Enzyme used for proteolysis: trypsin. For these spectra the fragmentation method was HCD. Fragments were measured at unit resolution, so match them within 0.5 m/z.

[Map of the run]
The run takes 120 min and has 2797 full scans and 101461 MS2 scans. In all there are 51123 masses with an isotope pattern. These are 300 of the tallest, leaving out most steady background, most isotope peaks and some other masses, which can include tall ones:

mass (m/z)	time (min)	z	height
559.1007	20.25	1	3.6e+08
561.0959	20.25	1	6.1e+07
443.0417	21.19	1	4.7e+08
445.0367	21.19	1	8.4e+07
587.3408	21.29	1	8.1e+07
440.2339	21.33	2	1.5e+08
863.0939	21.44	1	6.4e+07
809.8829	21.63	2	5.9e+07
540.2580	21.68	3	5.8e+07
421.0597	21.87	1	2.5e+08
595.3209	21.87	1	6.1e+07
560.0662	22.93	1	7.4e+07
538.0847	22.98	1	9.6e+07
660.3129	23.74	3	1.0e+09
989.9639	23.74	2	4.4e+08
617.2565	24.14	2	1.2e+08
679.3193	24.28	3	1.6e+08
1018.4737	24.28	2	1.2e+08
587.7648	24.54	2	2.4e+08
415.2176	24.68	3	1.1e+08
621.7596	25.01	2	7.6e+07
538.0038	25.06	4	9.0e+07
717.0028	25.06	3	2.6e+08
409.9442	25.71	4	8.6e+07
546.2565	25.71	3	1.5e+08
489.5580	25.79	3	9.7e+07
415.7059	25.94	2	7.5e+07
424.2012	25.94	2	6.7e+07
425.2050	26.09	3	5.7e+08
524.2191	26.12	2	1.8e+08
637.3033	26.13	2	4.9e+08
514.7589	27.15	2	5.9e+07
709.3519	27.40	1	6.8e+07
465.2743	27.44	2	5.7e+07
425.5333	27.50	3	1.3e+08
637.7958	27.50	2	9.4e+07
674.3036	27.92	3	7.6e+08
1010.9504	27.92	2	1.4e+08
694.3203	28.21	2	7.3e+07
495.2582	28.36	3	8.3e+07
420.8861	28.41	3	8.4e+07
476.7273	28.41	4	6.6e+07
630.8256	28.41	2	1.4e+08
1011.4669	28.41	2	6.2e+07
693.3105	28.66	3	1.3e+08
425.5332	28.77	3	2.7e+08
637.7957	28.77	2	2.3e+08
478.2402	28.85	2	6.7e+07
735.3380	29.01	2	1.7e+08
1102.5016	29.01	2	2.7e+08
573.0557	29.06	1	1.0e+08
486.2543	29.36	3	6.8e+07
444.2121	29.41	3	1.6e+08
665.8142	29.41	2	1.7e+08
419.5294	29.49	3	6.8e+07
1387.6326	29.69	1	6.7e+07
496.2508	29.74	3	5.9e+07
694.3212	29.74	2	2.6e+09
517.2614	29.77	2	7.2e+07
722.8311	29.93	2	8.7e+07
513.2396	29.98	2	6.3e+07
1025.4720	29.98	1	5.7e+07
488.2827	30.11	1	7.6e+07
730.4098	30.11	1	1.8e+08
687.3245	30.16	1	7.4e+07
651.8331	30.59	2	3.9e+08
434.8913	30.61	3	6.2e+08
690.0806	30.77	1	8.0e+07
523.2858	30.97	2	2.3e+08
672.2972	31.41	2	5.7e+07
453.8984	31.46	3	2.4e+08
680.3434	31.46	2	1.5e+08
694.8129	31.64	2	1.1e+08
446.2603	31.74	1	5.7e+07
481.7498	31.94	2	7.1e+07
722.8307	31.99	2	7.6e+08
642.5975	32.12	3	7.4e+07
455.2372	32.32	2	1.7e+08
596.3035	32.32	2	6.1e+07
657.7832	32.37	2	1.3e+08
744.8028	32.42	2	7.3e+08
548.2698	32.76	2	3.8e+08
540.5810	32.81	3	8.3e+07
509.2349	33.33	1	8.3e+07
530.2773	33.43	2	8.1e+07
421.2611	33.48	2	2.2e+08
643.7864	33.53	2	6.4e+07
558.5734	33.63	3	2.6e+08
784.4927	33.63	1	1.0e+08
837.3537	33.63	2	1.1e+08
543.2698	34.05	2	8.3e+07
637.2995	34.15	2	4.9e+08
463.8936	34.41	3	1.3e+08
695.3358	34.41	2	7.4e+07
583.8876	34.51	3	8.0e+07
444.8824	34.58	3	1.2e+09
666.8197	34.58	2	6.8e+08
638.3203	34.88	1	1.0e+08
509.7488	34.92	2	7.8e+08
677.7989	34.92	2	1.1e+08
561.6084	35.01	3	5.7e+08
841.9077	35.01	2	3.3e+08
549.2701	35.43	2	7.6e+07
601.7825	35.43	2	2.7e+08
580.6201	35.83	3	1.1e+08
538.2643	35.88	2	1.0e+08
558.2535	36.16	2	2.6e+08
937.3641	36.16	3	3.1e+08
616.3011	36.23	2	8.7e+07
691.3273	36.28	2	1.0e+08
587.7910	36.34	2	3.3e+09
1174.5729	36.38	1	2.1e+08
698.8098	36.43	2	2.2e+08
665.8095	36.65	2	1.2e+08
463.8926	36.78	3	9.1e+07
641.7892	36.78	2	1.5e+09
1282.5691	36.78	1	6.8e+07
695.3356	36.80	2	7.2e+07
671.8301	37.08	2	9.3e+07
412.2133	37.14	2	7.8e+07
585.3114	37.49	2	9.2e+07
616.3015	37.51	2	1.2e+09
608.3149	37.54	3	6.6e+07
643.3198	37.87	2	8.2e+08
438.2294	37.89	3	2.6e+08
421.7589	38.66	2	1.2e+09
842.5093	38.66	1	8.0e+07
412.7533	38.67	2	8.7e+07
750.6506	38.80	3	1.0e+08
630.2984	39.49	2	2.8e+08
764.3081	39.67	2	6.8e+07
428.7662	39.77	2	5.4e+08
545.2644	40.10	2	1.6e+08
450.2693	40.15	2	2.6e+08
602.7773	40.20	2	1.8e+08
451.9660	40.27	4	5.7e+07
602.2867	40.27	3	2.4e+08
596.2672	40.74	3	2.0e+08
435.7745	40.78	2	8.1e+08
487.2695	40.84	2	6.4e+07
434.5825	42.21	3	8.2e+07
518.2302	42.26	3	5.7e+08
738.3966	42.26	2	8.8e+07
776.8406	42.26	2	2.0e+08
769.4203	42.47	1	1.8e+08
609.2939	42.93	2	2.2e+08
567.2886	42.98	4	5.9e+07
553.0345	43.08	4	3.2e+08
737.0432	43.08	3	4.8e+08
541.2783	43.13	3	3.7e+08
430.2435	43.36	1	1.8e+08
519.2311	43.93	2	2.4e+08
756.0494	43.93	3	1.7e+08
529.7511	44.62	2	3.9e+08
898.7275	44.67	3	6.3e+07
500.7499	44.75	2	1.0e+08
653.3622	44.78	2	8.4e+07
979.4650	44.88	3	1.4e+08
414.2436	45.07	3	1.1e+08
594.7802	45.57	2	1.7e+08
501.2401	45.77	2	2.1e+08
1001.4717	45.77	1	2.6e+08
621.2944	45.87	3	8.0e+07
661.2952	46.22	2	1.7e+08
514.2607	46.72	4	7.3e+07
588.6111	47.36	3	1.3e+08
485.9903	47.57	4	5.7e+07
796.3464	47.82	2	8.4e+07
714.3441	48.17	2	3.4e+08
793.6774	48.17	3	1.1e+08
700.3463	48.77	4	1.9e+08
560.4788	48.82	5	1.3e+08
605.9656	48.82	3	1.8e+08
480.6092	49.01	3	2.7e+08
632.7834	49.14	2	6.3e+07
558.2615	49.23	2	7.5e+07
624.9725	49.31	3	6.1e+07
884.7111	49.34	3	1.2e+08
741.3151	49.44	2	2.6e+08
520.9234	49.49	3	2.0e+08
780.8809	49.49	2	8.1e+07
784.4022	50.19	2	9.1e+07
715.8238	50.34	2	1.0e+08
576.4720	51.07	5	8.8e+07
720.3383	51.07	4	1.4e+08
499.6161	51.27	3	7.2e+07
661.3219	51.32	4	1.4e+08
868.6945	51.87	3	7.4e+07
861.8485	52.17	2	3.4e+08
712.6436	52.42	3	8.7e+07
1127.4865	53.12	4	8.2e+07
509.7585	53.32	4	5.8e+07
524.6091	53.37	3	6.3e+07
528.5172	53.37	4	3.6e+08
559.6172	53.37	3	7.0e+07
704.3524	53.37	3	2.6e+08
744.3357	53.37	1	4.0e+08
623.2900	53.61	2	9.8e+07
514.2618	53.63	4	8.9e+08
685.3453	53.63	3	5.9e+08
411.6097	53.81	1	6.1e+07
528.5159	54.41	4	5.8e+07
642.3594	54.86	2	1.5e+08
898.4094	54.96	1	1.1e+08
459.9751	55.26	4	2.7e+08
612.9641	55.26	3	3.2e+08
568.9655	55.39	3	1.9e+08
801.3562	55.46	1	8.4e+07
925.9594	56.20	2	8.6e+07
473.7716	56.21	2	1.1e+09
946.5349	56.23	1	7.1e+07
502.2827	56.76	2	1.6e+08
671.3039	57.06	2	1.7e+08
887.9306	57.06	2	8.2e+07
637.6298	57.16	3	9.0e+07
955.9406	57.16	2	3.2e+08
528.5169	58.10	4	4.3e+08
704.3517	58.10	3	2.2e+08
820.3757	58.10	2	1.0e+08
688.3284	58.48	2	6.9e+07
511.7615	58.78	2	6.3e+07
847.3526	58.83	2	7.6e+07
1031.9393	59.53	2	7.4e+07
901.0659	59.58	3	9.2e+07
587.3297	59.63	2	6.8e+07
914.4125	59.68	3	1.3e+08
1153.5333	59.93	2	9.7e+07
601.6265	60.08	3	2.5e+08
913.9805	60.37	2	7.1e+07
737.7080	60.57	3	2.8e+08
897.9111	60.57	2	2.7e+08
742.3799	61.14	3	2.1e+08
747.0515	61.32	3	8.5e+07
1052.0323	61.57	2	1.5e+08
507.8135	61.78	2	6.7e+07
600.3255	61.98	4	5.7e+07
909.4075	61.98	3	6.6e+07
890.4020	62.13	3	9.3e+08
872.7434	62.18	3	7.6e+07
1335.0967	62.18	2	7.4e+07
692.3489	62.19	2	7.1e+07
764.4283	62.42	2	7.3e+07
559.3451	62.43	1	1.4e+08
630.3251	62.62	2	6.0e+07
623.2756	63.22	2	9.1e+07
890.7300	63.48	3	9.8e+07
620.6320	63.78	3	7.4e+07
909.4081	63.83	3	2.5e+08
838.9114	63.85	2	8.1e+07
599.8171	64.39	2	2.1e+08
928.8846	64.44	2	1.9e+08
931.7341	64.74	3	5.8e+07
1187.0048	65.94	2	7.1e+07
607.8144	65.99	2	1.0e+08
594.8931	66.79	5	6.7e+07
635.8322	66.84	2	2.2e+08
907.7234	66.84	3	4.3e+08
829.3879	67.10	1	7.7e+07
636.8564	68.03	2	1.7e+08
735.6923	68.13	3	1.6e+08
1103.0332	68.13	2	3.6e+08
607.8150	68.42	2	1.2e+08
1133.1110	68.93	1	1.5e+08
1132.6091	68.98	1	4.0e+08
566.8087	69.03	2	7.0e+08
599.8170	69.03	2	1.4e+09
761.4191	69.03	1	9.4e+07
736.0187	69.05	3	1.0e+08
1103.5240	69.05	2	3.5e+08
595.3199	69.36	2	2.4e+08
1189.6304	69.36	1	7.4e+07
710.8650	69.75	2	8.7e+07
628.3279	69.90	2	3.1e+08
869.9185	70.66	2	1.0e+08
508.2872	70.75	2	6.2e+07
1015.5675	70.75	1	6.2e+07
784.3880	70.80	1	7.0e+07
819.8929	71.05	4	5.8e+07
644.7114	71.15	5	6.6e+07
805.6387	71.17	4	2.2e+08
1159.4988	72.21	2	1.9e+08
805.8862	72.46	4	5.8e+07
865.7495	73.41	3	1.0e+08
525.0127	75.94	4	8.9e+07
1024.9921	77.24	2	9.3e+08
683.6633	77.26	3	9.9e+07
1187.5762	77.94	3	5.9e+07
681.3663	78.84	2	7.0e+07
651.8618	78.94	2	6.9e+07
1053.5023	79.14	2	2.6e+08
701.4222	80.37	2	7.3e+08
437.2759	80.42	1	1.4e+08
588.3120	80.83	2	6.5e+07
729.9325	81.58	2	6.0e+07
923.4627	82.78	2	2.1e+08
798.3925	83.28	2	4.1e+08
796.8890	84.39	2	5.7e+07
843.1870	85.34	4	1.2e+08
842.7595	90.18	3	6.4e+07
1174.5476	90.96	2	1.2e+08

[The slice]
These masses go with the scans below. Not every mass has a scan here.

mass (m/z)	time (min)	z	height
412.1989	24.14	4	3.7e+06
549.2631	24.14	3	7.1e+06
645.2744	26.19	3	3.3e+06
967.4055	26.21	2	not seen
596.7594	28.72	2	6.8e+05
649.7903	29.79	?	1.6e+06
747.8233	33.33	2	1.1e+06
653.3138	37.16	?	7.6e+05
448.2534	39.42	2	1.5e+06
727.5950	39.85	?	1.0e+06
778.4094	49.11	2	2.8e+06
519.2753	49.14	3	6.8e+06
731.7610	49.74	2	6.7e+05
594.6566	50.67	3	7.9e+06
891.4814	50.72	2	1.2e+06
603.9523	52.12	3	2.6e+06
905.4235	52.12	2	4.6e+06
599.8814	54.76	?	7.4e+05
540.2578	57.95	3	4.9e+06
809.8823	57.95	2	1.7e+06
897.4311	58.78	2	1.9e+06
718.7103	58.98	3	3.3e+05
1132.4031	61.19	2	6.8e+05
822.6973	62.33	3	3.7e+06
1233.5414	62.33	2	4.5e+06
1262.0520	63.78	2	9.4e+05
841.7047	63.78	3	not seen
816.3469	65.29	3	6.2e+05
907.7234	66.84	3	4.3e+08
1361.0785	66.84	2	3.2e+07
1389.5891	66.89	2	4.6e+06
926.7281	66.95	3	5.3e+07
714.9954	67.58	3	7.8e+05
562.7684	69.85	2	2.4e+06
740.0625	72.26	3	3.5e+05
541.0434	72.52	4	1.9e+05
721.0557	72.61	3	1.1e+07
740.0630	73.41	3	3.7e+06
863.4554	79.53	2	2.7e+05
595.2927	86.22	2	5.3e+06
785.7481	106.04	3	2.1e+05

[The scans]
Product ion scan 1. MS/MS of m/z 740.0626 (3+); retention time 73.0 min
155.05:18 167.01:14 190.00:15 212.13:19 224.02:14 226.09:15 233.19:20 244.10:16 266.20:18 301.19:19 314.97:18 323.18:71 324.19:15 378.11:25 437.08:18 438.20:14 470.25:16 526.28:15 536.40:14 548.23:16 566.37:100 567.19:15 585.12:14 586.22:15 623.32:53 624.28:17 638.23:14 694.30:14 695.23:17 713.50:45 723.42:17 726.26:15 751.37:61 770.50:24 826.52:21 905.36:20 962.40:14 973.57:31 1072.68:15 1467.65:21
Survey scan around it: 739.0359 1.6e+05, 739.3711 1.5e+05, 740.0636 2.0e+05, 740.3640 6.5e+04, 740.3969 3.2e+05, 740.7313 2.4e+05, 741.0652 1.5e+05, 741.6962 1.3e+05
What it could be:
1. (+57.02)-C(+57.02)PPPELPGGPSVFIFPPKPK - 75%
2. anything else - 25%
Peaks accounted for: 190.00 is a1, 226.09 is y2-H2O, 244.10 is y2, 314.97 is b2, 566.37 is y5, 567.19 is y5 isotope, 623.32 is b12 2+, 638.23 is b5, 713.50 is y6, 723.42 is a6, 751.37 is b6, 826.52 is y7, 905.36 is b8, 962.40 is b9, 973.57 is y8, 1072.68 is y9

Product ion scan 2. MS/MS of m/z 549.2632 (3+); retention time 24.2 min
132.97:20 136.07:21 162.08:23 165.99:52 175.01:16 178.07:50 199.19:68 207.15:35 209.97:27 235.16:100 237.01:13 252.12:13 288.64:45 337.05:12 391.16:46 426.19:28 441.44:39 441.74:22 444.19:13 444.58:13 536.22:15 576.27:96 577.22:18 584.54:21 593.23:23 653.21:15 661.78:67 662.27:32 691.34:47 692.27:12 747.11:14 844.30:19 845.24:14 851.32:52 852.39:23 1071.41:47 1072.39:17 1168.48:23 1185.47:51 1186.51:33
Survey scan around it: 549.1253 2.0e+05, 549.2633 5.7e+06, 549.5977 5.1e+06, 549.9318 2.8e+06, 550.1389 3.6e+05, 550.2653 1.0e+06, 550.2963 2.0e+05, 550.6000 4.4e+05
What it could be:
1. LIPHNGYC(+57.02)DGKSER - 99%
Peaks accounted for: 136.07 is immonium Y, 175.01 is y1, 199.19 is a2, 288.64 is y5 2+ or b5 2+, 391.16 is y3, 426.19 is y7 2+, 441.74 is y11 3+, 444.19 is b4-NH3, 536.22 is y9 2+ or b9 2+, 576.27 is y5, 577.22 is y5 isotope, 593.23 is y10 2+, 653.21 is y11-NH3 2+ or y11-H2O 2+, 661.78 is y11 2+, 691.34 is y6, 692.27 is y6 isotope, 851.32 is y7, 852.39 is y7 isotope, 1071.41 is y9, 1072.39 is y9 isotope, 1168.48 is y10-NH3, 1185.47 is y10, 1186.51 is y10 isotope

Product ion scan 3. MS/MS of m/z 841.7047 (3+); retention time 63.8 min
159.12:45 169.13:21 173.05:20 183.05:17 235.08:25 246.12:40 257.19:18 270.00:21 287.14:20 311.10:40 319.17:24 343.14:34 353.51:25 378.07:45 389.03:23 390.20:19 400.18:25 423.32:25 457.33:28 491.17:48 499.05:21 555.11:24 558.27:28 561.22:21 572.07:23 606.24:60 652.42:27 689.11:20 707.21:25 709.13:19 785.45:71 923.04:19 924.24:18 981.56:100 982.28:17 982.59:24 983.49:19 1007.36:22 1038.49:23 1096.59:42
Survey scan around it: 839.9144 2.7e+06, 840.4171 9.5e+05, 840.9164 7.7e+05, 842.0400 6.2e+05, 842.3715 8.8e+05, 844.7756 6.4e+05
What it could be:
1. (+57.02)-C(+57.02)C(+57.02)LDTC(+57.02)GTEC(+57.02)LDPVNITNPVK - 90%
Peaks accounted for: 246.12 is y2, 343.14 is y3, 378.07 is b2, 457.33 is y4, 491.17 is b3, 558.27 is y5, 606.24 is b4, 707.21 is b5, 785.45 is y7, 981.56 is y9, 1007.36 is b8-H2O, 1096.59 is y10

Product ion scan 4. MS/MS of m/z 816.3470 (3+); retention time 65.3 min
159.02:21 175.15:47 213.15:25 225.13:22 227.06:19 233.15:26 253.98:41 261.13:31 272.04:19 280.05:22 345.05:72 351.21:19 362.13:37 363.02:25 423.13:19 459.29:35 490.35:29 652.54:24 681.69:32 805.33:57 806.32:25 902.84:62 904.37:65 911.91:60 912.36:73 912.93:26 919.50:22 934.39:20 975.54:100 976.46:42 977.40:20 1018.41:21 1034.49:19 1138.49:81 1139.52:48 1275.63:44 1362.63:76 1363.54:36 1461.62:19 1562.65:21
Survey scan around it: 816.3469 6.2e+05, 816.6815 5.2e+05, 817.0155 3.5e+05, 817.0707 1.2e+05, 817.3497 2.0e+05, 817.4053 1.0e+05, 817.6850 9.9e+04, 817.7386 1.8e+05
What it could be:
1. DSC(+57.02)FDPYTVSHYAVGEEWER - 99%
Peaks accounted for: 159.02 is immonium W, 175.15 is y1, 345.05 is b3-H2O, 490.35 is y3, 681.69 is y11 2+, 805.33 is y6, 806.32 is y6 isotope, 904.37 is y7, 912.36 is y15 2+, 975.54 is y8, 976.46 is y8 isotope, 1138.49 is y9, 1139.52 is y9 isotope, 1275.63 is y10, 1362.63 is y11, 1363.54 is y11 isotope, 1461.62 is y12, 1562.65 is y13

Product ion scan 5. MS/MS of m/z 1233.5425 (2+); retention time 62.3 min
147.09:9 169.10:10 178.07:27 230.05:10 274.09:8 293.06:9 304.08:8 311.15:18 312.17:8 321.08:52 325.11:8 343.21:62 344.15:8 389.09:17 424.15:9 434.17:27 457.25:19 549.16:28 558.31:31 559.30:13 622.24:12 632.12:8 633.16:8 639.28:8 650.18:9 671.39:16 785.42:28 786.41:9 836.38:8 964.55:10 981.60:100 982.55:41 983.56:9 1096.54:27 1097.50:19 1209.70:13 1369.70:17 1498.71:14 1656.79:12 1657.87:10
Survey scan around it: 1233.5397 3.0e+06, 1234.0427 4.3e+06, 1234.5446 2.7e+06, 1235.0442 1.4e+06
Relative to scan 3, the neutral mass is about 57.02 Da lighter. Shared peaks include that scan's y3, y4, y5, y7, y9 and y10. Moved by the same mass: that scan's b2 to 321.08, b3 to 434.17, b4 to 549.16, b5 to 650.18.
What it could be:
1. C(+57.02)C(+57.02)LDTC(+57.02)GTEC(+57.02)LDPVNITNPVK - 99%
Peaks accounted for: 147.09 is y1, 293.06 is a2, 304.08 is b2-NH3, 321.08 is b2, 325.11 is y3-H2O, 343.21 is y3, 434.17 is b3, 457.25 is y4, 549.16 is b4, 558.31 is y5, 559.30 is y5 isotope, 622.24 is a5, 632.12 is b5-H2O, 633.16 is b5-NH3, 650.18 is b5, 671.39 is y6, 785.42 is y7, 786.41 is y7 isotope, 964.55 is y9-NH3, 981.60 is y9, 982.55 is y9 isotope, 1096.54 is y10, 1209.70 is y11, 1369.70 is y12, 1498.71 is y13, 1656.79 is y15, 1657.87 is y15 isotope

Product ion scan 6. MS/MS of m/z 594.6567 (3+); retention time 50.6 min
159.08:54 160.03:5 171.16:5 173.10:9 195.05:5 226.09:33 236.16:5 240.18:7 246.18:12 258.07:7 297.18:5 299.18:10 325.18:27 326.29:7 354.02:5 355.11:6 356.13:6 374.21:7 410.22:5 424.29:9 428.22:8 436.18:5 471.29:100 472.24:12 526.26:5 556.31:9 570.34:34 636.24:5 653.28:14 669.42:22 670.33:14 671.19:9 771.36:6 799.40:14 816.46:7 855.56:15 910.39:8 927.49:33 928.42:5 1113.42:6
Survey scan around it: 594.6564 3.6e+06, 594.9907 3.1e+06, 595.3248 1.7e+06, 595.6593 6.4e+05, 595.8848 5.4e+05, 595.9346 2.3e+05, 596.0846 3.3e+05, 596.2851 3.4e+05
What it could be:
1. KGIEQNEQWVVPQVK - 99%
Peaks accounted for: 159.08 is immonium W, 236.16 is y4 2+, 246.18 is y2, 299.18 is b3, 356.13 is y3-H2O, 374.21 is y3, 410.22 is b4-H2O, 471.29 is y4, 472.24 is y4 isotope, 556.31 is b5, 570.34 is y5, 653.28 is b6-NH3, 669.42 is y6, 799.40 is b7, 855.56 is y7, 910.39 is b8-NH3, 927.49 is b8, 928.42 is b8 isotope, 1113.42 is b9

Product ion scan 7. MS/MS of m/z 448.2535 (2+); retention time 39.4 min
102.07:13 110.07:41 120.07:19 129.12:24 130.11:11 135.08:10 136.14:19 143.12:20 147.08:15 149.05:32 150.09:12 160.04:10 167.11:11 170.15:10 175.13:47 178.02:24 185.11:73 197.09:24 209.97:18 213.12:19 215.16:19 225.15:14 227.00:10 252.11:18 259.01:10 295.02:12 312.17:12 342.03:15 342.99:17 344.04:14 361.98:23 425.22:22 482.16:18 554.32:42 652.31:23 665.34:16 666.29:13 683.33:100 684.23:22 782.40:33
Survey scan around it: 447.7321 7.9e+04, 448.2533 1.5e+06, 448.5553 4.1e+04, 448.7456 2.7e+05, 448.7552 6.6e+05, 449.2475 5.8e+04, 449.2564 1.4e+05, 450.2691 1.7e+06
What it could be:
1. LVEEIHR - 98%
Peaks accounted for: 110.07 is immonium H, 175.13 is y1, 185.11 is a2, 213.12 is b2, 312.17 is y2, 425.22 is y3, 554.32 is y4, 665.34 is y5-H2O, 683.33 is y5, 684.23 is y5 isotope, 782.40 is y6

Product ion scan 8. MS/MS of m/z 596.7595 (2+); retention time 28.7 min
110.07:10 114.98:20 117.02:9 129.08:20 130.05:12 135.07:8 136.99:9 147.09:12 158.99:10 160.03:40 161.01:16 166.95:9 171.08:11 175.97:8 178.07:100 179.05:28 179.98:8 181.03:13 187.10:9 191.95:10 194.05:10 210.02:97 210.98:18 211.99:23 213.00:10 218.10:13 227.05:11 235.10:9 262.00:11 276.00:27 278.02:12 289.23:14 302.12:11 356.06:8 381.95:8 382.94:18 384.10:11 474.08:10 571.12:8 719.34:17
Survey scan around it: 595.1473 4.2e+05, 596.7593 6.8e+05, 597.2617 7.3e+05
What it could be:
1. QDTEDWEAAK - 90%
Peaks accounted for: 129.08 is y1-H2O, 147.09 is y1, 158.99 is immonium W, 218.10 is y2, 227.05 is b2-NH3, 289.23 is y3, 474.08 is b4, 571.12 is b5-H2O, 719.34 is y6

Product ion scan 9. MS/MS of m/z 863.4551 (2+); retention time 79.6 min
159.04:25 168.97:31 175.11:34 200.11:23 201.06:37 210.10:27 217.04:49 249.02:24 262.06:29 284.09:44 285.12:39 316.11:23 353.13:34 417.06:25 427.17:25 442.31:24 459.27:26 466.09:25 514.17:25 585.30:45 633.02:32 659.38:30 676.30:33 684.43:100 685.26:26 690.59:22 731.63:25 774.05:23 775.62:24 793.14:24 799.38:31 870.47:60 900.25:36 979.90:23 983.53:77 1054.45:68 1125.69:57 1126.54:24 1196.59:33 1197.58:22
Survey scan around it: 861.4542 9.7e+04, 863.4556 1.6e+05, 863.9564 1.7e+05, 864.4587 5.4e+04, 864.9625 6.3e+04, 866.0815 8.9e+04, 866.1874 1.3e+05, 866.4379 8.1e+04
What it could be:
1. SEEALAAALADVPELAR - 99%
Peaks accounted for: 175.11 is y1, 217.04 is b2, 417.06 is b4, 585.30 is y5, 684.43 is y6, 685.26 is y6 isotope, 799.38 is y7, 870.47 is y8, 983.53 is y9, 1054.45 is y10, 1125.69 is y11, 1126.54 is y11 isotope, 1196.59 is y12, 1197.58 is y12 isotope

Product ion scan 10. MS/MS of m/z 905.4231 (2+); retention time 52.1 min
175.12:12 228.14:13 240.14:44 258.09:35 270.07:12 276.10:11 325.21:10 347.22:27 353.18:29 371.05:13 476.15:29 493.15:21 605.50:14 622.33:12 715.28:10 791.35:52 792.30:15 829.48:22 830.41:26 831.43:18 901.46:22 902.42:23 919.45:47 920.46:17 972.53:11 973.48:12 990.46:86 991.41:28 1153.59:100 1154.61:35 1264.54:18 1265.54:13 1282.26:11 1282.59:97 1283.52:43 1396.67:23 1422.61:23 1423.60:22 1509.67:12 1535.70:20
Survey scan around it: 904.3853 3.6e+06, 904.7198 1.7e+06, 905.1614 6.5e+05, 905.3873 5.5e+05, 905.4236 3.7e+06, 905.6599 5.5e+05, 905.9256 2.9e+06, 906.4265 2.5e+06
What it could be:
1. EQLR(+0.98)EYAQWEEATR - 99%
Peaks accounted for: 175.12 is y1, 240.14 is b2-H2O, 258.09 is b2, 276.10 is y2, 347.22 is y3, 353.18 is b3-H2O, 371.05 is b3, 476.15 is y4, 791.35 is y6, 792.30 is y6 isotope, 901.46 is y7-H2O, 902.42 is y7-NH3, 919.45 is y7, 920.46 is y7 isotope, 972.53 is y8-H2O, 973.48 is y8-NH3, 990.46 is y8, 991.41 is y8 isotope, 1153.59 is y9, 1154.61 is y9 isotope, 1264.54 is y10-H2O, 1282.59 is y10, 1283.52 is y10 isotope, 1422.61 is y11-NH3, 1423.60 is y11-NH3 isotope, 1535.70 is y12-NH3

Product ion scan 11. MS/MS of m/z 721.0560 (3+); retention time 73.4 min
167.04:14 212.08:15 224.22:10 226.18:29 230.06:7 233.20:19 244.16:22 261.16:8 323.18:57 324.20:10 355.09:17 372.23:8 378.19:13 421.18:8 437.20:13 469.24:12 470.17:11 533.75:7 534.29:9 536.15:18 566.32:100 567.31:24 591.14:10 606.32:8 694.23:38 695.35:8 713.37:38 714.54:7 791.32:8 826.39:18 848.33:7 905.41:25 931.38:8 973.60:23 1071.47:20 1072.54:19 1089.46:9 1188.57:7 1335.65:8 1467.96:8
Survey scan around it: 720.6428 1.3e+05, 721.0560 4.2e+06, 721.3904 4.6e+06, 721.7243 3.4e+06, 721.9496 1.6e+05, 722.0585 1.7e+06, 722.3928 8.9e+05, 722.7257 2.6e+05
What it could be:
1. C(+57.02)PPPELPGGPSVFIFPPKPK - 99%
Peaks accounted for: 226.18 is y2-H2O or y4-H2O 2+, 230.06 is a2, 244.16 is y2, 355.09 is b3, 372.23 is y3, 469.24 is y4, 536.15 is b11-H2O 2+, 566.32 is y5, 567.31 is y5 isotope, 694.23 is b6, 713.37 is y6, 714.54 is y6 isotope, 791.32 is b7, 826.39 is y7, 848.33 is b8, 905.41 is b9, 973.60 is y8, 1071.47 is b11-H2O, 1089.46 is b11, 1188.57 is b12, 1335.65 is b13, 1467.96 is y14

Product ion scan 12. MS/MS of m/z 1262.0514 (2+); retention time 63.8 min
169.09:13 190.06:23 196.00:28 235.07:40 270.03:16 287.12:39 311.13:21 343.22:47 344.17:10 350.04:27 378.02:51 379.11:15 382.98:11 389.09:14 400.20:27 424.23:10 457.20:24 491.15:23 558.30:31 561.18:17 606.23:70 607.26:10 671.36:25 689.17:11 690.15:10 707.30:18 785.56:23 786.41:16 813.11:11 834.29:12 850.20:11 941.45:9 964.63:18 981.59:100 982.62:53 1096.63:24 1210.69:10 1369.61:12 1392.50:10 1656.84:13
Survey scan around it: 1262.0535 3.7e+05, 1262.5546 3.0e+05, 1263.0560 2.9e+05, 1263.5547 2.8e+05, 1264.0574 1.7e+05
The same neutral mass as scan 3, in a different charge state and at about the same time. The peaks in common include scan 3's b4, b5, y3, y4, y5, y7, y9 and y10.
What it could be:
1. (+57.02)-C(+57.02)C(+57.02)LDTC(+57.02)GTEC(+57.02)LDPVNITNPVK - 90%
Peaks accounted for: 190.06 is a1, 343.22 is y3, 350.04 is a2, 378.02 is b2, 379.11 is b2 isotope, 457.20 is y4, 491.15 is b3, 558.30 is y5, 606.23 is b4, 607.26 is b4 isotope, 671.36 is y6, 689.17 is b5-H2O, 707.30 is b5, 785.56 is y7, 850.20 is b6-NH3, 981.59 is y9, 982.62 is y9 isotope, 1096.63 is y10, 1369.61 is y12, 1656.84 is y15

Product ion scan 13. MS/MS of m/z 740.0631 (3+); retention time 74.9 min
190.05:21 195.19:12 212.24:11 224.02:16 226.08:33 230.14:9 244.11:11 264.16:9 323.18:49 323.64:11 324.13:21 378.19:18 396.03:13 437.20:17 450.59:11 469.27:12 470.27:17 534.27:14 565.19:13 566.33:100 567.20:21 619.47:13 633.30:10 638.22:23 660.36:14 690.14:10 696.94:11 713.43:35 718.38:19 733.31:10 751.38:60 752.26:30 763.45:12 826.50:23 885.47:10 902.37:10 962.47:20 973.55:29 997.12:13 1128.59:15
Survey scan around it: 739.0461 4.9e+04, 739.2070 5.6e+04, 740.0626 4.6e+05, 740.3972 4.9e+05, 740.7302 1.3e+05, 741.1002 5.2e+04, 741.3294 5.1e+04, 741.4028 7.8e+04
What it could be:
1. (+57.02)-C(+57.02)PPPELPGGPSVFIFPPKPK - 35%
2. anything else - 65%
Peaks accounted for: 190.05 is a1, 226.08 is y2-H2O, 244.11 is y2, 469.27 is y4, 566.33 is y5, 567.20 is y5 isotope, 638.22 is b5, 696.94 is b13 2+, 713.43 is y6, 733.31 is b6-H2O, 751.38 is b6, 752.26 is b6 isotope, 826.50 is y7, 962.47 is b9, 973.55 is y8

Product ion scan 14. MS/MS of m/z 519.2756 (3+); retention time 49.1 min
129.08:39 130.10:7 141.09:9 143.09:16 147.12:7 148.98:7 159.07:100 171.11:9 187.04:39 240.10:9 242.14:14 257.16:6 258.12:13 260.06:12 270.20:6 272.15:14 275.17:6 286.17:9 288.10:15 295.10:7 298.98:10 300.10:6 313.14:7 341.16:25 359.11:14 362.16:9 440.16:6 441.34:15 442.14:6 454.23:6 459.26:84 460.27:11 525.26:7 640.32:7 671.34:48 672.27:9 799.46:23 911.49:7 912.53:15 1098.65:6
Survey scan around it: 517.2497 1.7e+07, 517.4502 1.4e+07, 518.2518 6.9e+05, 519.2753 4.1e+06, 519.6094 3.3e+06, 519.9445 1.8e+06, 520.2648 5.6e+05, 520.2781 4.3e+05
What it could be:
1. DAVATWLKPDPSQK - 99%
Peaks accounted for: 129.08 is y1-H2O, 147.12 is y1, 159.07 is immonium W, 187.04 is b2, 257.16 is y2-H2O, 258.12 is a3 or y2-NH3, 275.17 is y2, 286.17 is b3, 362.16 is y3, 440.16 is b5-H2O, 441.34 is y4-H2O, 459.26 is y4, 460.27 is y4 isotope, 671.34 is y6, 672.27 is y6 isotope, 799.46 is y7, 912.53 is y8, 1098.65 is y9

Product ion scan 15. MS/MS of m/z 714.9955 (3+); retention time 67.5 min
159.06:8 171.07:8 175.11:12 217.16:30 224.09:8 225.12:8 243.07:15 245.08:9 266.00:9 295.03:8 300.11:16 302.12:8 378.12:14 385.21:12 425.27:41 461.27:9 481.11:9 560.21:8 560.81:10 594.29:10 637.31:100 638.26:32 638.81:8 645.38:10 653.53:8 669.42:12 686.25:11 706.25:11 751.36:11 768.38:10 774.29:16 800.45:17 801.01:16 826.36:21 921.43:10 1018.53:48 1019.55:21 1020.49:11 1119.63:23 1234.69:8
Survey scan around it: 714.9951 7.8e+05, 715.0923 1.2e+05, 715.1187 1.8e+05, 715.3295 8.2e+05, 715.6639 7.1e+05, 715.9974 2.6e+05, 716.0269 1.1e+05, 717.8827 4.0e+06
What it could be:
1. (+42.01)-AEGPFFM(+15.99)ADTPFHPDHLR - 99%
Peaks accounted for: 175.11 is y1, 243.07 is b2, 300.11 is b3, 425.27 is y3, 461.27 is y7 2+, 560.21 is y9 2+, 637.31 is y5, 638.26 is y5 isotope, 653.53 is y11 2+, 774.29 is y6, 800.45 is y13 2+, 921.43 is y7, 1018.53 is y8, 1019.55 is y8 isotope, 1119.63 is y9, 1234.69 is y10

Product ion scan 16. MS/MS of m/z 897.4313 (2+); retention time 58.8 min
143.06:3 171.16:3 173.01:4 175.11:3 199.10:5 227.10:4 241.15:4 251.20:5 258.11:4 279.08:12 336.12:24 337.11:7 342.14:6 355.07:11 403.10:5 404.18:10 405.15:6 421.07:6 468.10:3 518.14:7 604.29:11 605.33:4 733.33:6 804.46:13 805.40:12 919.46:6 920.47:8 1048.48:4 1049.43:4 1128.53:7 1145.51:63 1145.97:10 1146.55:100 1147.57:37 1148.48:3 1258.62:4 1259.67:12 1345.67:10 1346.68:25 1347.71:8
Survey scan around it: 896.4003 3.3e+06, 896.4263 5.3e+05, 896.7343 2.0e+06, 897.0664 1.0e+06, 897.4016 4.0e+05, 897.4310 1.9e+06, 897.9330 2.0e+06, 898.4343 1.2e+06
What it could be:
1. YDGLSLPEDAETVTAGR - 99%
Peaks accounted for: 175.11 is y1, 251.20 is a2, 279.08 is b2, 336.12 is b3, 404.18 is y4, 421.07 is a4, 518.14 is b5-H2O, 604.29 is y6, 605.33 is y6 isotope, 733.33 is y7, 804.46 is y8, 919.46 is y9, 1048.48 is y10, 1128.53 is y11-NH3, 1145.51 is y11, 1258.62 is y12, 1345.67 is y13

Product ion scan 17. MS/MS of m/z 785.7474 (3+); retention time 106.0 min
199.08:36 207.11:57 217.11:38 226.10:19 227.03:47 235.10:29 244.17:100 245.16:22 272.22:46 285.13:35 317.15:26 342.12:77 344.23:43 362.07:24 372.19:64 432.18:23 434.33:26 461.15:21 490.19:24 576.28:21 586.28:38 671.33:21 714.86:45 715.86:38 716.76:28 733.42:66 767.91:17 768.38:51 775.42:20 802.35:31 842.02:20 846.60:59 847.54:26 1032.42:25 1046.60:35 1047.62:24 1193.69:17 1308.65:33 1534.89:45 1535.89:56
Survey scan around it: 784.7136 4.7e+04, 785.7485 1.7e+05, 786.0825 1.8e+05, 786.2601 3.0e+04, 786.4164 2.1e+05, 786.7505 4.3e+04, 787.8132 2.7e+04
What it could be:
1. (-17.03)-QLFSGGTFPEDFSILFTIKPK - 90%
Peaks accounted for: 207.11 is b2-H2O, 226.10 is y2-H2O, 244.17 is y2, 344.23 is a3, 372.19 is y3 or b3, 586.28 is y5, 733.42 is y6, 768.38 is y13 2+, 846.60 is y7, 847.54 is y7 isotope, 1046.60 is y9, 1047.62 is y9 isotope, 1193.69 is y10, 1308.65 is y11, 1534.89 is y13

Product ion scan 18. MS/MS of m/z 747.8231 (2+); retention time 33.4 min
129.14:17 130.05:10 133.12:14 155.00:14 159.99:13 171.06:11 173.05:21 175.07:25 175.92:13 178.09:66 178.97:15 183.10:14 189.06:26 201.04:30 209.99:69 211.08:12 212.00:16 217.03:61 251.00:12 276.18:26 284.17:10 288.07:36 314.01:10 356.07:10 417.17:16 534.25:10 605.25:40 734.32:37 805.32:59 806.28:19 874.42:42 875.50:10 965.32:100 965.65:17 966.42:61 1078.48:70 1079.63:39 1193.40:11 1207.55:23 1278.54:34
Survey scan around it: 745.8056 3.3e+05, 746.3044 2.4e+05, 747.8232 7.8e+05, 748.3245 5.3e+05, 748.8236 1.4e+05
What it could be:
1. SEAELC(+57.02)AEAEETR - 99%
Peaks accounted for: 175.07 is y1, 189.06 is a2, 217.03 is b2, 276.18 is y2, 288.07 is b3, 417.17 is b4, 534.25 is y4, 605.25 is y5, 734.32 is y6, 805.32 is y7, 806.28 is y7 isotope, 965.32 is y8, 1078.48 is y9, 1079.63 is y9 isotope, 1207.55 is y10, 1278.54 is y11

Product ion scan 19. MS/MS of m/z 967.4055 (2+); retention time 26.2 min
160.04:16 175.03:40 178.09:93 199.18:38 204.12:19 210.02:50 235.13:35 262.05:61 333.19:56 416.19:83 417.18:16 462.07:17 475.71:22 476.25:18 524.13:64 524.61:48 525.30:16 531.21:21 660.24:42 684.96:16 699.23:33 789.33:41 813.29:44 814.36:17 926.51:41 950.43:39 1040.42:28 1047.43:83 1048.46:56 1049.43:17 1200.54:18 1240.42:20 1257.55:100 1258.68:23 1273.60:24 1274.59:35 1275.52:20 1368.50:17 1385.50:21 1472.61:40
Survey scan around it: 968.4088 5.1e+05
What it could be:
1. FNAESQGC(+57.02)NHEEDAAVR - 99%
Peaks accounted for: 175.03 is y1, 262.05 is b2, 333.19 is b3, 416.19 is y4, 417.18 is y4 isotope, 462.07 is b4, 531.21 is y5 or b5-H2O, 660.24 is y6, 789.33 is y7, 926.51 is y8, 1040.42 is y9, 1200.54 is y10, 1240.42 is y11-NH3, 1257.55 is y11, 1258.68 is y11 isotope, 1274.59 is b11, 1275.52 is b11 isotope, 1368.50 is y12-NH3, 1385.50 is y12, 1472.61 is y13

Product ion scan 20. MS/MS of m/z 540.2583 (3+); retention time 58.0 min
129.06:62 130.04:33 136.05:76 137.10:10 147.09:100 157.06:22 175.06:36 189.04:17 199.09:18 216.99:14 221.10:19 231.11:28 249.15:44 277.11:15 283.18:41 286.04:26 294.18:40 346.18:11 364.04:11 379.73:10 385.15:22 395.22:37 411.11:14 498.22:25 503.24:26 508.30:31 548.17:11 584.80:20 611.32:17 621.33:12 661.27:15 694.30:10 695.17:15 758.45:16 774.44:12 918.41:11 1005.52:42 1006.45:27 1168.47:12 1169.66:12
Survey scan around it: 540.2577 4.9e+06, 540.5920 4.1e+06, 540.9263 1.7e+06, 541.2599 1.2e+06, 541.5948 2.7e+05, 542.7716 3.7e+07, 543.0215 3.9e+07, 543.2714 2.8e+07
What it could be:
1. SSEFYSC(+57.02)HLITFK - 99%
Peaks accounted for: 129.06 is y1-H2O, 136.05 is immonium Y, 147.09 is y1, 157.06 is b2-H2O, 175.06 is b2, 277.11 is y2-NH3, 286.04 is b3-H2O, 294.18 is y2, 379.73 is y6 2+, 395.22 is y3, 503.24 is y8 2+, 508.30 is y4, 584.80 is y9 2+, 621.33 is y5, 758.45 is y6, 918.41 is y7, 1005.52 is y8, 1006.45 is y8 isotope, 1168.47 is y9

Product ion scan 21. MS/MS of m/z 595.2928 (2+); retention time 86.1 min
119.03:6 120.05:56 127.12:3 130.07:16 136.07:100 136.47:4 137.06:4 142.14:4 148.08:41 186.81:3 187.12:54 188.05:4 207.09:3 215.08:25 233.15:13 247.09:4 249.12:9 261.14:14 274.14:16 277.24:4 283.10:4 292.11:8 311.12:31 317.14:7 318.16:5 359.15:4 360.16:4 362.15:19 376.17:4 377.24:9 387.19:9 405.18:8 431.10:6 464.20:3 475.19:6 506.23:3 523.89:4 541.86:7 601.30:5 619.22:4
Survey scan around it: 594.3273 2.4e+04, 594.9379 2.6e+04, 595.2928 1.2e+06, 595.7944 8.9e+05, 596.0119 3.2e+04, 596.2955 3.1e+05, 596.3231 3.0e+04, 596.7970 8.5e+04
What it could be:
1. DVFLGSFLYE - 99%
Peaks accounted for: 120.05 is immonium F, 130.07 is y1-H2O, 136.07 is immonium Y, 148.08 is y1, 187.12 is a2, 215.08 is b2, 311.12 is y2, 362.15 is b3, 475.19 is b4, 601.30 is b6-H2O, 619.22 is b6

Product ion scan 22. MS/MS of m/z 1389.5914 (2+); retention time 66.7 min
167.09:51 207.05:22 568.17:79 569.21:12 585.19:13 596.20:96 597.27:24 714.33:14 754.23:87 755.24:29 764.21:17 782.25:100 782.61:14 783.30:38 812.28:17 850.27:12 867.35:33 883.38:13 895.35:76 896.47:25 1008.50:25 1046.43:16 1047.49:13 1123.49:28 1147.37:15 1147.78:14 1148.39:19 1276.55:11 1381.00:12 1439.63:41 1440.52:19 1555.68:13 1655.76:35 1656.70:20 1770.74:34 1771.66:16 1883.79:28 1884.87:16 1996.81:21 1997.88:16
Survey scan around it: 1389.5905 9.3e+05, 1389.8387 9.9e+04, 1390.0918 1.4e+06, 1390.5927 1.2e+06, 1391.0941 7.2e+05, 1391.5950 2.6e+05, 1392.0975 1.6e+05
What it could be:
1. (+57.02)-GNDDHWIIDTDYETYAVQYSC(+57.02)R - 55%
2. GNDDH(+57.02)WIIDTDYETYAVQYSC(+57.02)R - 10%
3. anything else - 35%
The site of the modification is ambiguous.
Fragments explained for the first candidate: 568.17 is a5 or y4-NH3, 585.19 is y4, 596.20 is b5, 597.27 is b5 isotope, 754.23 is a6, 764.21 is b6-H2O, 782.25 is b6, 812.28 is y6, 867.35 is a7 or b14 2+, 883.38 is y7, 895.35 is b7, 896.47 is b7 isotope, 1008.50 is b8, 1046.43 is y8, 1047.49 is y8 isotope, 1123.49 is b9, 1147.37 is y9, 1276.55 is y10, 1439.63 is y11, 1440.52 is y11 isotope, 1655.76 is y13, 1656.70 is y13 isotope, 1770.74 is y14, 1771.66 is y14 isotope, 1883.79 is y15, 1884.87 is y15 isotope, 1996.81 is y16, 1997.88 is y16 isotope

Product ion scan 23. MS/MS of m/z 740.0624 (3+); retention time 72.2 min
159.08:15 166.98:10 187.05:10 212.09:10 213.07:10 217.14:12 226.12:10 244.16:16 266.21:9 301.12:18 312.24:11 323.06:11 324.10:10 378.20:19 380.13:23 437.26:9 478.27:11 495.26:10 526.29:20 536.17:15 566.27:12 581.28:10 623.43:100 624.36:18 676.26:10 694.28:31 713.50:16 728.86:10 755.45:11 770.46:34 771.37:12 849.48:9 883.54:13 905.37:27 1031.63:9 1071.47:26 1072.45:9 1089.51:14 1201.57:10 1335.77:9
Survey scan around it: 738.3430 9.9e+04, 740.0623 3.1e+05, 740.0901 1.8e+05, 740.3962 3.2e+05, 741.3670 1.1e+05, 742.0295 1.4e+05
What it could be:
1. C(+57.02)PPPELPGGPSVFIFPPK(+57.02)PK - 35%
2. anything else - 65%
Peaks accounted for: 226.12 is y2-H2O, 244.16 is y2, 312.24 is y5 2+, 526.29 is y4, 536.17 is b11-H2O 2+, 581.28 is b5, 623.43 is y5, 624.36 is y5 isotope, 676.26 is b6-H2O, 694.28 is b6, 770.46 is y6, 771.37 is y6 isotope, 883.54 is y7, 905.37 is b9, 1071.47 is b11-H2O, 1072.45 is b11-H2O isotope, 1089.51 is b11, 1335.77 is b13

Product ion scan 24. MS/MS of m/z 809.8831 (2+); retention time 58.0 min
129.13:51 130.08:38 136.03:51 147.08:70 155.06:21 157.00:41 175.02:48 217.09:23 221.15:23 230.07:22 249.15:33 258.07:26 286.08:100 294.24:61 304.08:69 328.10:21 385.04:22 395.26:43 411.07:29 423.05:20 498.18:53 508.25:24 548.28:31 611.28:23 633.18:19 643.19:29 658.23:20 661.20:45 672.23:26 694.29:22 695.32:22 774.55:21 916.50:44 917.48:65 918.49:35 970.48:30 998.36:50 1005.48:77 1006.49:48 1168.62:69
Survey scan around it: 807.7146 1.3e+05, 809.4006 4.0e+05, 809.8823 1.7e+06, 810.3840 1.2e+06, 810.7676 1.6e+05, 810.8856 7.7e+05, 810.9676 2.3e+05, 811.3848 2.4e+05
The same neutral mass as scan 20, in a different charge state and at about the same time. Recurring here: that scan's b2, y2, y3, y4, y7, y8 and y9.
What it could be:
1. SSEFYSC(+57.02)HLITFK - 99%
Peaks accounted for: 129.13 is y1-H2O, 136.03 is immonium Y, 147.08 is y1 or a2, 157.00 is b2-H2O, 175.02 is b2, 286.08 is b3-H2O, 294.24 is y2, 304.08 is b3, 395.26 is y3, 423.05 is a4, 508.25 is y4, 658.23 is y10 2+, 918.49 is y7, 998.36 is b8, 1005.48 is y8, 1006.49 is y8 isotope, 1168.62 is y9

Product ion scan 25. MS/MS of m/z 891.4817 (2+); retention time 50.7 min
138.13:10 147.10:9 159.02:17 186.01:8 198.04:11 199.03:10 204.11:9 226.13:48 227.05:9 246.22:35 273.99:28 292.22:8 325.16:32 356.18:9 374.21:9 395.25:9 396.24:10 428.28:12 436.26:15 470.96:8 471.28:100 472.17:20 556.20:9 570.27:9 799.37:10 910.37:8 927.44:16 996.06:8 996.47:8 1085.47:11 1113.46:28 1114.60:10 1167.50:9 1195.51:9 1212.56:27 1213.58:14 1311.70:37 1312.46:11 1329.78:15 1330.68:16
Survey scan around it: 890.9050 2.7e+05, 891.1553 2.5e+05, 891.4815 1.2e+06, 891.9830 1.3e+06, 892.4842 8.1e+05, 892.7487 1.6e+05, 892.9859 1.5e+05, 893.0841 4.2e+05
The same neutral mass as scan 6, at another charge and at about the same time. The peaks in common include scan 6's b5, b7, b8, b9, y2, y3, y4 and y5.
What it could be:
1. KGIEQNEQWVVPQVK - 99%
Peaks accounted for: 147.10 is y1, 159.02 is immonium W, 186.01 is b2, 246.22 is y2, 356.18 is y3-H2O, 374.21 is y3, 428.28 is b4, 471.28 is y4, 472.17 is y4 isotope, 556.20 is b5, 570.27 is y5, 799.37 is b7, 910.37 is b8-NH3, 927.44 is b8, 1113.46 is b9, 1114.60 is b9 isotope, 1195.51 is b10-NH3, 1212.56 is b10, 1213.58 is b10 isotope, 1311.70 is b11

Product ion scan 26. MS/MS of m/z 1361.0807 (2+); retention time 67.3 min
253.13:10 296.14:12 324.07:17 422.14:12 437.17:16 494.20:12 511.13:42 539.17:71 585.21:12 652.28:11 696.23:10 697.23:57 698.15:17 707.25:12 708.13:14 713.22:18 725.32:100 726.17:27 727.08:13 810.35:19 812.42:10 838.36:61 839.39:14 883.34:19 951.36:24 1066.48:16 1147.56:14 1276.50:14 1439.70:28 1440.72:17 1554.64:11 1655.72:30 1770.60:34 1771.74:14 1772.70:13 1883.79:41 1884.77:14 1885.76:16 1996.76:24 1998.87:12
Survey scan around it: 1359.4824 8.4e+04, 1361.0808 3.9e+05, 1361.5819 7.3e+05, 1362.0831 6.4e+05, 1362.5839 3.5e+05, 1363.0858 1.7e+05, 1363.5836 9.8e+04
What it could be:
1. GNDDHWIIDTDYETYAVQYSC(+57.02)R - 99%
Peaks accounted for: 422.14 is y3, 511.13 is a5, 539.17 is b5, 585.21 is y4, 696.23 is y5-NH3, 697.23 is a6, 707.25 is b6-H2O, 708.13 is b6-NH3, 713.22 is y5, 725.32 is b6, 726.17 is b6 isotope, 810.35 is a7, 812.42 is y6, 838.36 is b7, 839.39 is b7 isotope, 883.34 is y7, 951.36 is b8, 1066.48 is b9, 1147.56 is y9, 1276.50 is y10, 1439.70 is y11, 1440.72 is y11 isotope, 1554.64 is y12, 1655.72 is y13, 1770.60 is y14, 1771.74 is y14 isotope, 1883.79 is y15, 1884.77 is y15 isotope, 1996.76 is y16

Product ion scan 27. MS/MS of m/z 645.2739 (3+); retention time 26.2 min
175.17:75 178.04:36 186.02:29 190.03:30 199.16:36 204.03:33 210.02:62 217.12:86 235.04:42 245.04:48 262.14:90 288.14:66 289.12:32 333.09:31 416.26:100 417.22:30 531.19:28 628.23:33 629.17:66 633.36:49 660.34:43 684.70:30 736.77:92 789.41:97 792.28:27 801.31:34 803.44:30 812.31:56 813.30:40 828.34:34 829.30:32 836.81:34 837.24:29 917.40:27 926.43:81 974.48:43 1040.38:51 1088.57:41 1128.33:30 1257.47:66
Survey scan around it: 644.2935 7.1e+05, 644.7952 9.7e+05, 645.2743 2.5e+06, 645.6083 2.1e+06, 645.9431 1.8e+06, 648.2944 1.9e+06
The same neutral mass as scan 19, at another charge and at about the same time. The peaks in common include that scan's b3, y1, y4, y6, y7, y8, y9 and y11.
What it could be:
1. FNAESQGC(+57.02)NHEEDAAVR - 99%
Peaks accounted for: 175.17 is y1, 262.14 is b2, 333.09 is b3, 416.26 is y4, 417.22 is y4 isotope, 531.19 is b5-H2O or y5, 629.17 is y11 2+, 660.34 is y6, 736.77 is y13 2+, 789.41 is y7, 792.28 is y14-H2O 2+, 801.31 is y14 2+, 836.81 is y15 2+, 926.43 is y8, 1040.38 is y9, 1257.47 is y11

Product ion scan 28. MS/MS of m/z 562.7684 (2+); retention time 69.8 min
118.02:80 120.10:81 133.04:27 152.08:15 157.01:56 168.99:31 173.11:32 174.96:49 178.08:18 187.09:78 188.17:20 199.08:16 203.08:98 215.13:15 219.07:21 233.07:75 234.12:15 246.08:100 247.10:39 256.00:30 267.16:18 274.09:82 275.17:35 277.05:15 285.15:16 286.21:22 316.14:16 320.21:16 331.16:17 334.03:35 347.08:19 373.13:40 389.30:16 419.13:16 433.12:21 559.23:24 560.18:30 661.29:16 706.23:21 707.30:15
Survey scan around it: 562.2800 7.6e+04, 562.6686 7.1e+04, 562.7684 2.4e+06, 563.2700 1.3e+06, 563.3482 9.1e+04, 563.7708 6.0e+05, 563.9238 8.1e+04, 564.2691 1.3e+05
What it could be:
1. C(+57.02)LVGEFVSDV - 99%
Peaks accounted for: 118.02 is y1, 120.10 is immonium F, 133.04 is a1, 215.13 is y2-H2O, 233.07 is y2, 246.08 is a2, 256.00 is b2-H2O, 274.09 is b2, 320.21 is y3, 373.13 is b3, 419.13 is y4, 559.23 is b5, 706.23 is b6

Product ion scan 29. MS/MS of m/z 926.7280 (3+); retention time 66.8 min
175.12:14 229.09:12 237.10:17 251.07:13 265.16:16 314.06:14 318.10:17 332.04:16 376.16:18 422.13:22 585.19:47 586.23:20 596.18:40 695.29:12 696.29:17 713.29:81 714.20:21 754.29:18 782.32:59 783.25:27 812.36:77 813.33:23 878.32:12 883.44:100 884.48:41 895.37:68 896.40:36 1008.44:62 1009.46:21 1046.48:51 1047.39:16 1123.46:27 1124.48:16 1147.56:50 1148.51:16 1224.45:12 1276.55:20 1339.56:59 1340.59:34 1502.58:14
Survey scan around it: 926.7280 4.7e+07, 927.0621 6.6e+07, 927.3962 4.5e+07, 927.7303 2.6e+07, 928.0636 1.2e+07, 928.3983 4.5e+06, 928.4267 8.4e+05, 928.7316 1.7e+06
What it could be:
1. (+57.02)-GNDDHWIIDTDYETYAVQYSC(+57.02)R - 40%
2. GNDDH(+57.02)WIIDTDYETYAVQYSC(+57.02)R - 20%
3. GND(+57.02)DHWIIDTDYETYAVQYSC(+57.02)R - 5%
4. GNDD(+57.02)HWIIDTDYETYAVQYSC(+57.02)R - 5%
5. anything else - 30%
The site of the modification is ambiguous.
Fragments explained for the first candidate: 175.12 is y1, 229.09 is b2, 318.10 is y2-NH3, 422.13 is y3, 585.19 is y4, 586.23 is y4 isotope, 596.18 is b5, 695.29 is y5-H2O, 696.29 is y5-NH3, 713.29 is y5, 714.20 is y5 isotope, 754.29 is a6, 782.32 is b6, 783.25 is b6 isotope, 812.36 is y6, 813.33 is y6 isotope, 878.32 is b7-NH3, 883.44 is y7, 884.48 is y7 isotope, 895.37 is b7, 896.40 is b7 isotope, 1008.44 is b8, 1009.46 is b8 isotope, 1046.48 is y8, 1047.39 is y8 isotope, 1123.46 is b9, 1124.48 is b9 isotope, 1147.56 is y9, 1148.51 is y9 isotope, 1224.45 is b10, 1276.55 is y10, 1339.56 is b11, 1340.59 is b11 isotope, 1502.58 is b12

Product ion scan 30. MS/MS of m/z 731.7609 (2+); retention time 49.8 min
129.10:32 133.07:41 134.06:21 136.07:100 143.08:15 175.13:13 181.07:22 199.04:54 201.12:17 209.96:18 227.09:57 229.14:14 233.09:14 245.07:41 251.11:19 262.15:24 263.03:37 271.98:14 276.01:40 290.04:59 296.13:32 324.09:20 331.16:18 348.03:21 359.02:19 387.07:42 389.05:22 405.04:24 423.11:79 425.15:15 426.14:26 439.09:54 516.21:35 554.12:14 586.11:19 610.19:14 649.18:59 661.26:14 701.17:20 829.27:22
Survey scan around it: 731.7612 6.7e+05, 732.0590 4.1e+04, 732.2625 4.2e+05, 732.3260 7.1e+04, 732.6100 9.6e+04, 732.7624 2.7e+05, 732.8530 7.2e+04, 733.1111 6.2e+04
What it could be:
1. FDYC(+57.02)DIPEC(+57.02)ED - 99%
Peaks accounted for: 134.06 is y1, 136.07 is immonium Y, 245.07 is b2-H2O, 263.03 is y2 or b2, 405.04 is y3-H2O, 423.11 is y3, 426.14 is b3, 586.11 is b4, 649.18 is y5, 701.17 is b5

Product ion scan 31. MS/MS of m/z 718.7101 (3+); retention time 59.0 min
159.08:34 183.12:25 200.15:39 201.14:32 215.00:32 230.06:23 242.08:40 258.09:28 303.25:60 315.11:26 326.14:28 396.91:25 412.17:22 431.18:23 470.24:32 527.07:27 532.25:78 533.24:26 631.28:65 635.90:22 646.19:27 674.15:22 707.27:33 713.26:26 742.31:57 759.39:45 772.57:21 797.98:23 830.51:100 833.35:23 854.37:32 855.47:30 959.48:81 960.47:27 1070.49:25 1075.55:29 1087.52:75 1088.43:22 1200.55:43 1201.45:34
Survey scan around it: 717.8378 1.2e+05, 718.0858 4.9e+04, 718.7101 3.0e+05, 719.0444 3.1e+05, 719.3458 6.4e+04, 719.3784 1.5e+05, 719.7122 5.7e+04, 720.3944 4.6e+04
What it could be:
1. IQDGEAQLVIQEAQVTQAGR - 99%
Peaks accounted for: 242.08 is b2, 303.25 is y3, 431.18 is y4, 532.25 is y5, 533.24 is y5 isotope, 631.28 is y6, 707.27 is y13 2+, 742.31 is b7, 759.39 is y7, 830.51 is y8, 959.48 is y9, 960.47 is y9 isotope, 1070.49 is y10-NH3, 1087.52 is y10, 1088.43 is y10 isotope, 1200.55 is y11, 1201.45 is y11 isotope

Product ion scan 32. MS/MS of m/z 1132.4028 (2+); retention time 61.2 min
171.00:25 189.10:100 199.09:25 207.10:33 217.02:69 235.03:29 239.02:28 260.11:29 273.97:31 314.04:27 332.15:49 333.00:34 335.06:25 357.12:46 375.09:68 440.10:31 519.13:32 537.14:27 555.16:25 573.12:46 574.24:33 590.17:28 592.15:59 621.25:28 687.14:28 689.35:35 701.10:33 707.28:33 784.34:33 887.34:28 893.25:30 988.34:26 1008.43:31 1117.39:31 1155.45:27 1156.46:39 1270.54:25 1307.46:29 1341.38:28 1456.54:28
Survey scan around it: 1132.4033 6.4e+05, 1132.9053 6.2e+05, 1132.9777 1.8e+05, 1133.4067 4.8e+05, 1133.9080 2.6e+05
What it could be:
1. SEDGSDC(+57.02)GDADFDWDHTFST - 99%
Peaks accounted for: 189.10 is a2, 199.09 is b2-H2O, 207.10 is y2, 217.02 is b2, 314.04 is b3-H2O, 332.15 is b3, 573.12 is b6-H2O, 592.15 is y5, 707.28 is y6, 893.25 is y7, 1008.43 is y8, 1155.45 is y9, 1270.54 is y10, 1341.38 is y11, 1456.54 is y12

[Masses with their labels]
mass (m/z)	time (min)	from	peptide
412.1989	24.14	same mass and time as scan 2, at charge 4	LIPHNGYC(+57.02)DGKSER
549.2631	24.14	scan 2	LIPHNGYC(+57.02)DGKSER
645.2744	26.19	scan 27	FNAESQGC(+57.02)NHEEDAAVR
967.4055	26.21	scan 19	FNAESQGC(+57.02)NHEEDAAVR
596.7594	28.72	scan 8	QDTEDWEAAK
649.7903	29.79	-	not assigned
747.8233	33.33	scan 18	SEAELC(+57.02)AEAEETR
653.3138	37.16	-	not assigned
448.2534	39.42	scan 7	LVEEIHR
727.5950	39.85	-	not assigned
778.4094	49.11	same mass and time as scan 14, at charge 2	DAVATWLKPDPSQK
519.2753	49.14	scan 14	DAVATWLKPDPSQK
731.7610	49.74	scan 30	FDYC(+57.02)DIPEC(+57.02)ED
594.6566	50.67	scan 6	KGIEQNEQWVVPQVK
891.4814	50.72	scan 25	KGIEQNEQWVVPQVK
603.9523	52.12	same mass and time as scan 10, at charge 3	EQLR(+0.98)EYAQWEEATR
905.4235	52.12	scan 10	EQLR(+0.98)EYAQWEEATR
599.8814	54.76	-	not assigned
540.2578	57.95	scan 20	SSEFYSC(+57.02)HLITFK
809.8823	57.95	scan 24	SSEFYSC(+57.02)HLITFK
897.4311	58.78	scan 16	YDGLSLPEDAETVTAGR
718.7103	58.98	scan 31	IQDGEAQLVIQEAQVTQAGR
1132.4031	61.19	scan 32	SEDGSDC(+57.02)GDADFDWDHTFST
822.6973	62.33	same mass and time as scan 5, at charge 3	C(+57.02)C(+57.02)LDTC(+57.02)GTEC(+57.02)LDPVNITNPVK
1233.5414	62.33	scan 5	C(+57.02)C(+57.02)LDTC(+57.02)GTEC(+57.02)LDPVNITNPVK
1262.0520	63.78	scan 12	(+57.02)-C(+57.02)C(+57.02)LDTC(+57.02)GTEC(+57.02)LDPVNITNPVK
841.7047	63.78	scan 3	(+57.02)-C(+57.02)C(+57.02)LDTC(+57.02)GTEC(+57.02)LDPVNITNPVK
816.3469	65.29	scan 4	DSC(+57.02)FDPYTVSHYAVGEEWER
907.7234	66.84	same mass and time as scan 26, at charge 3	GNDDHWIIDTDYETYAVQYSC(+57.02)R
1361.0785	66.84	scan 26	GNDDHWIIDTDYETYAVQYSC(+57.02)R
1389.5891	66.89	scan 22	(+57.02)-GNDDHWIIDTDYETYAVQYSC(+57.02)R (uncertain)
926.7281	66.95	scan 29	(+57.02)-GNDDHWIIDTDYETYAVQYSC(+57.02)R (only a guess)
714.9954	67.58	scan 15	(+42.01)-AEGPFFM(+15.99)ADTPFHPDHLR
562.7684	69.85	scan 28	C(+57.02)LVGEFVSDV
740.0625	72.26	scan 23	C(+57.02)PPPELPGGPSVFIFPPK(+57.02)PK (only a guess)
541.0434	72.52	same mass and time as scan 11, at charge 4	C(+57.02)PPPELPGGPSVFIFPPKPK
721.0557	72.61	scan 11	C(+57.02)PPPELPGGPSVFIFPPKPK
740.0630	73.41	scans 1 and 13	(+57.02)-C(+57.02)PPPELPGGPSVFIFPPKPK (uncertain)
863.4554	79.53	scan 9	SEEALAAALADVPELAR
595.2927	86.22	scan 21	DVFLGSFLYE
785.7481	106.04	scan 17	(-17.03)-QLFSGGTFPEDFSILFTIKPK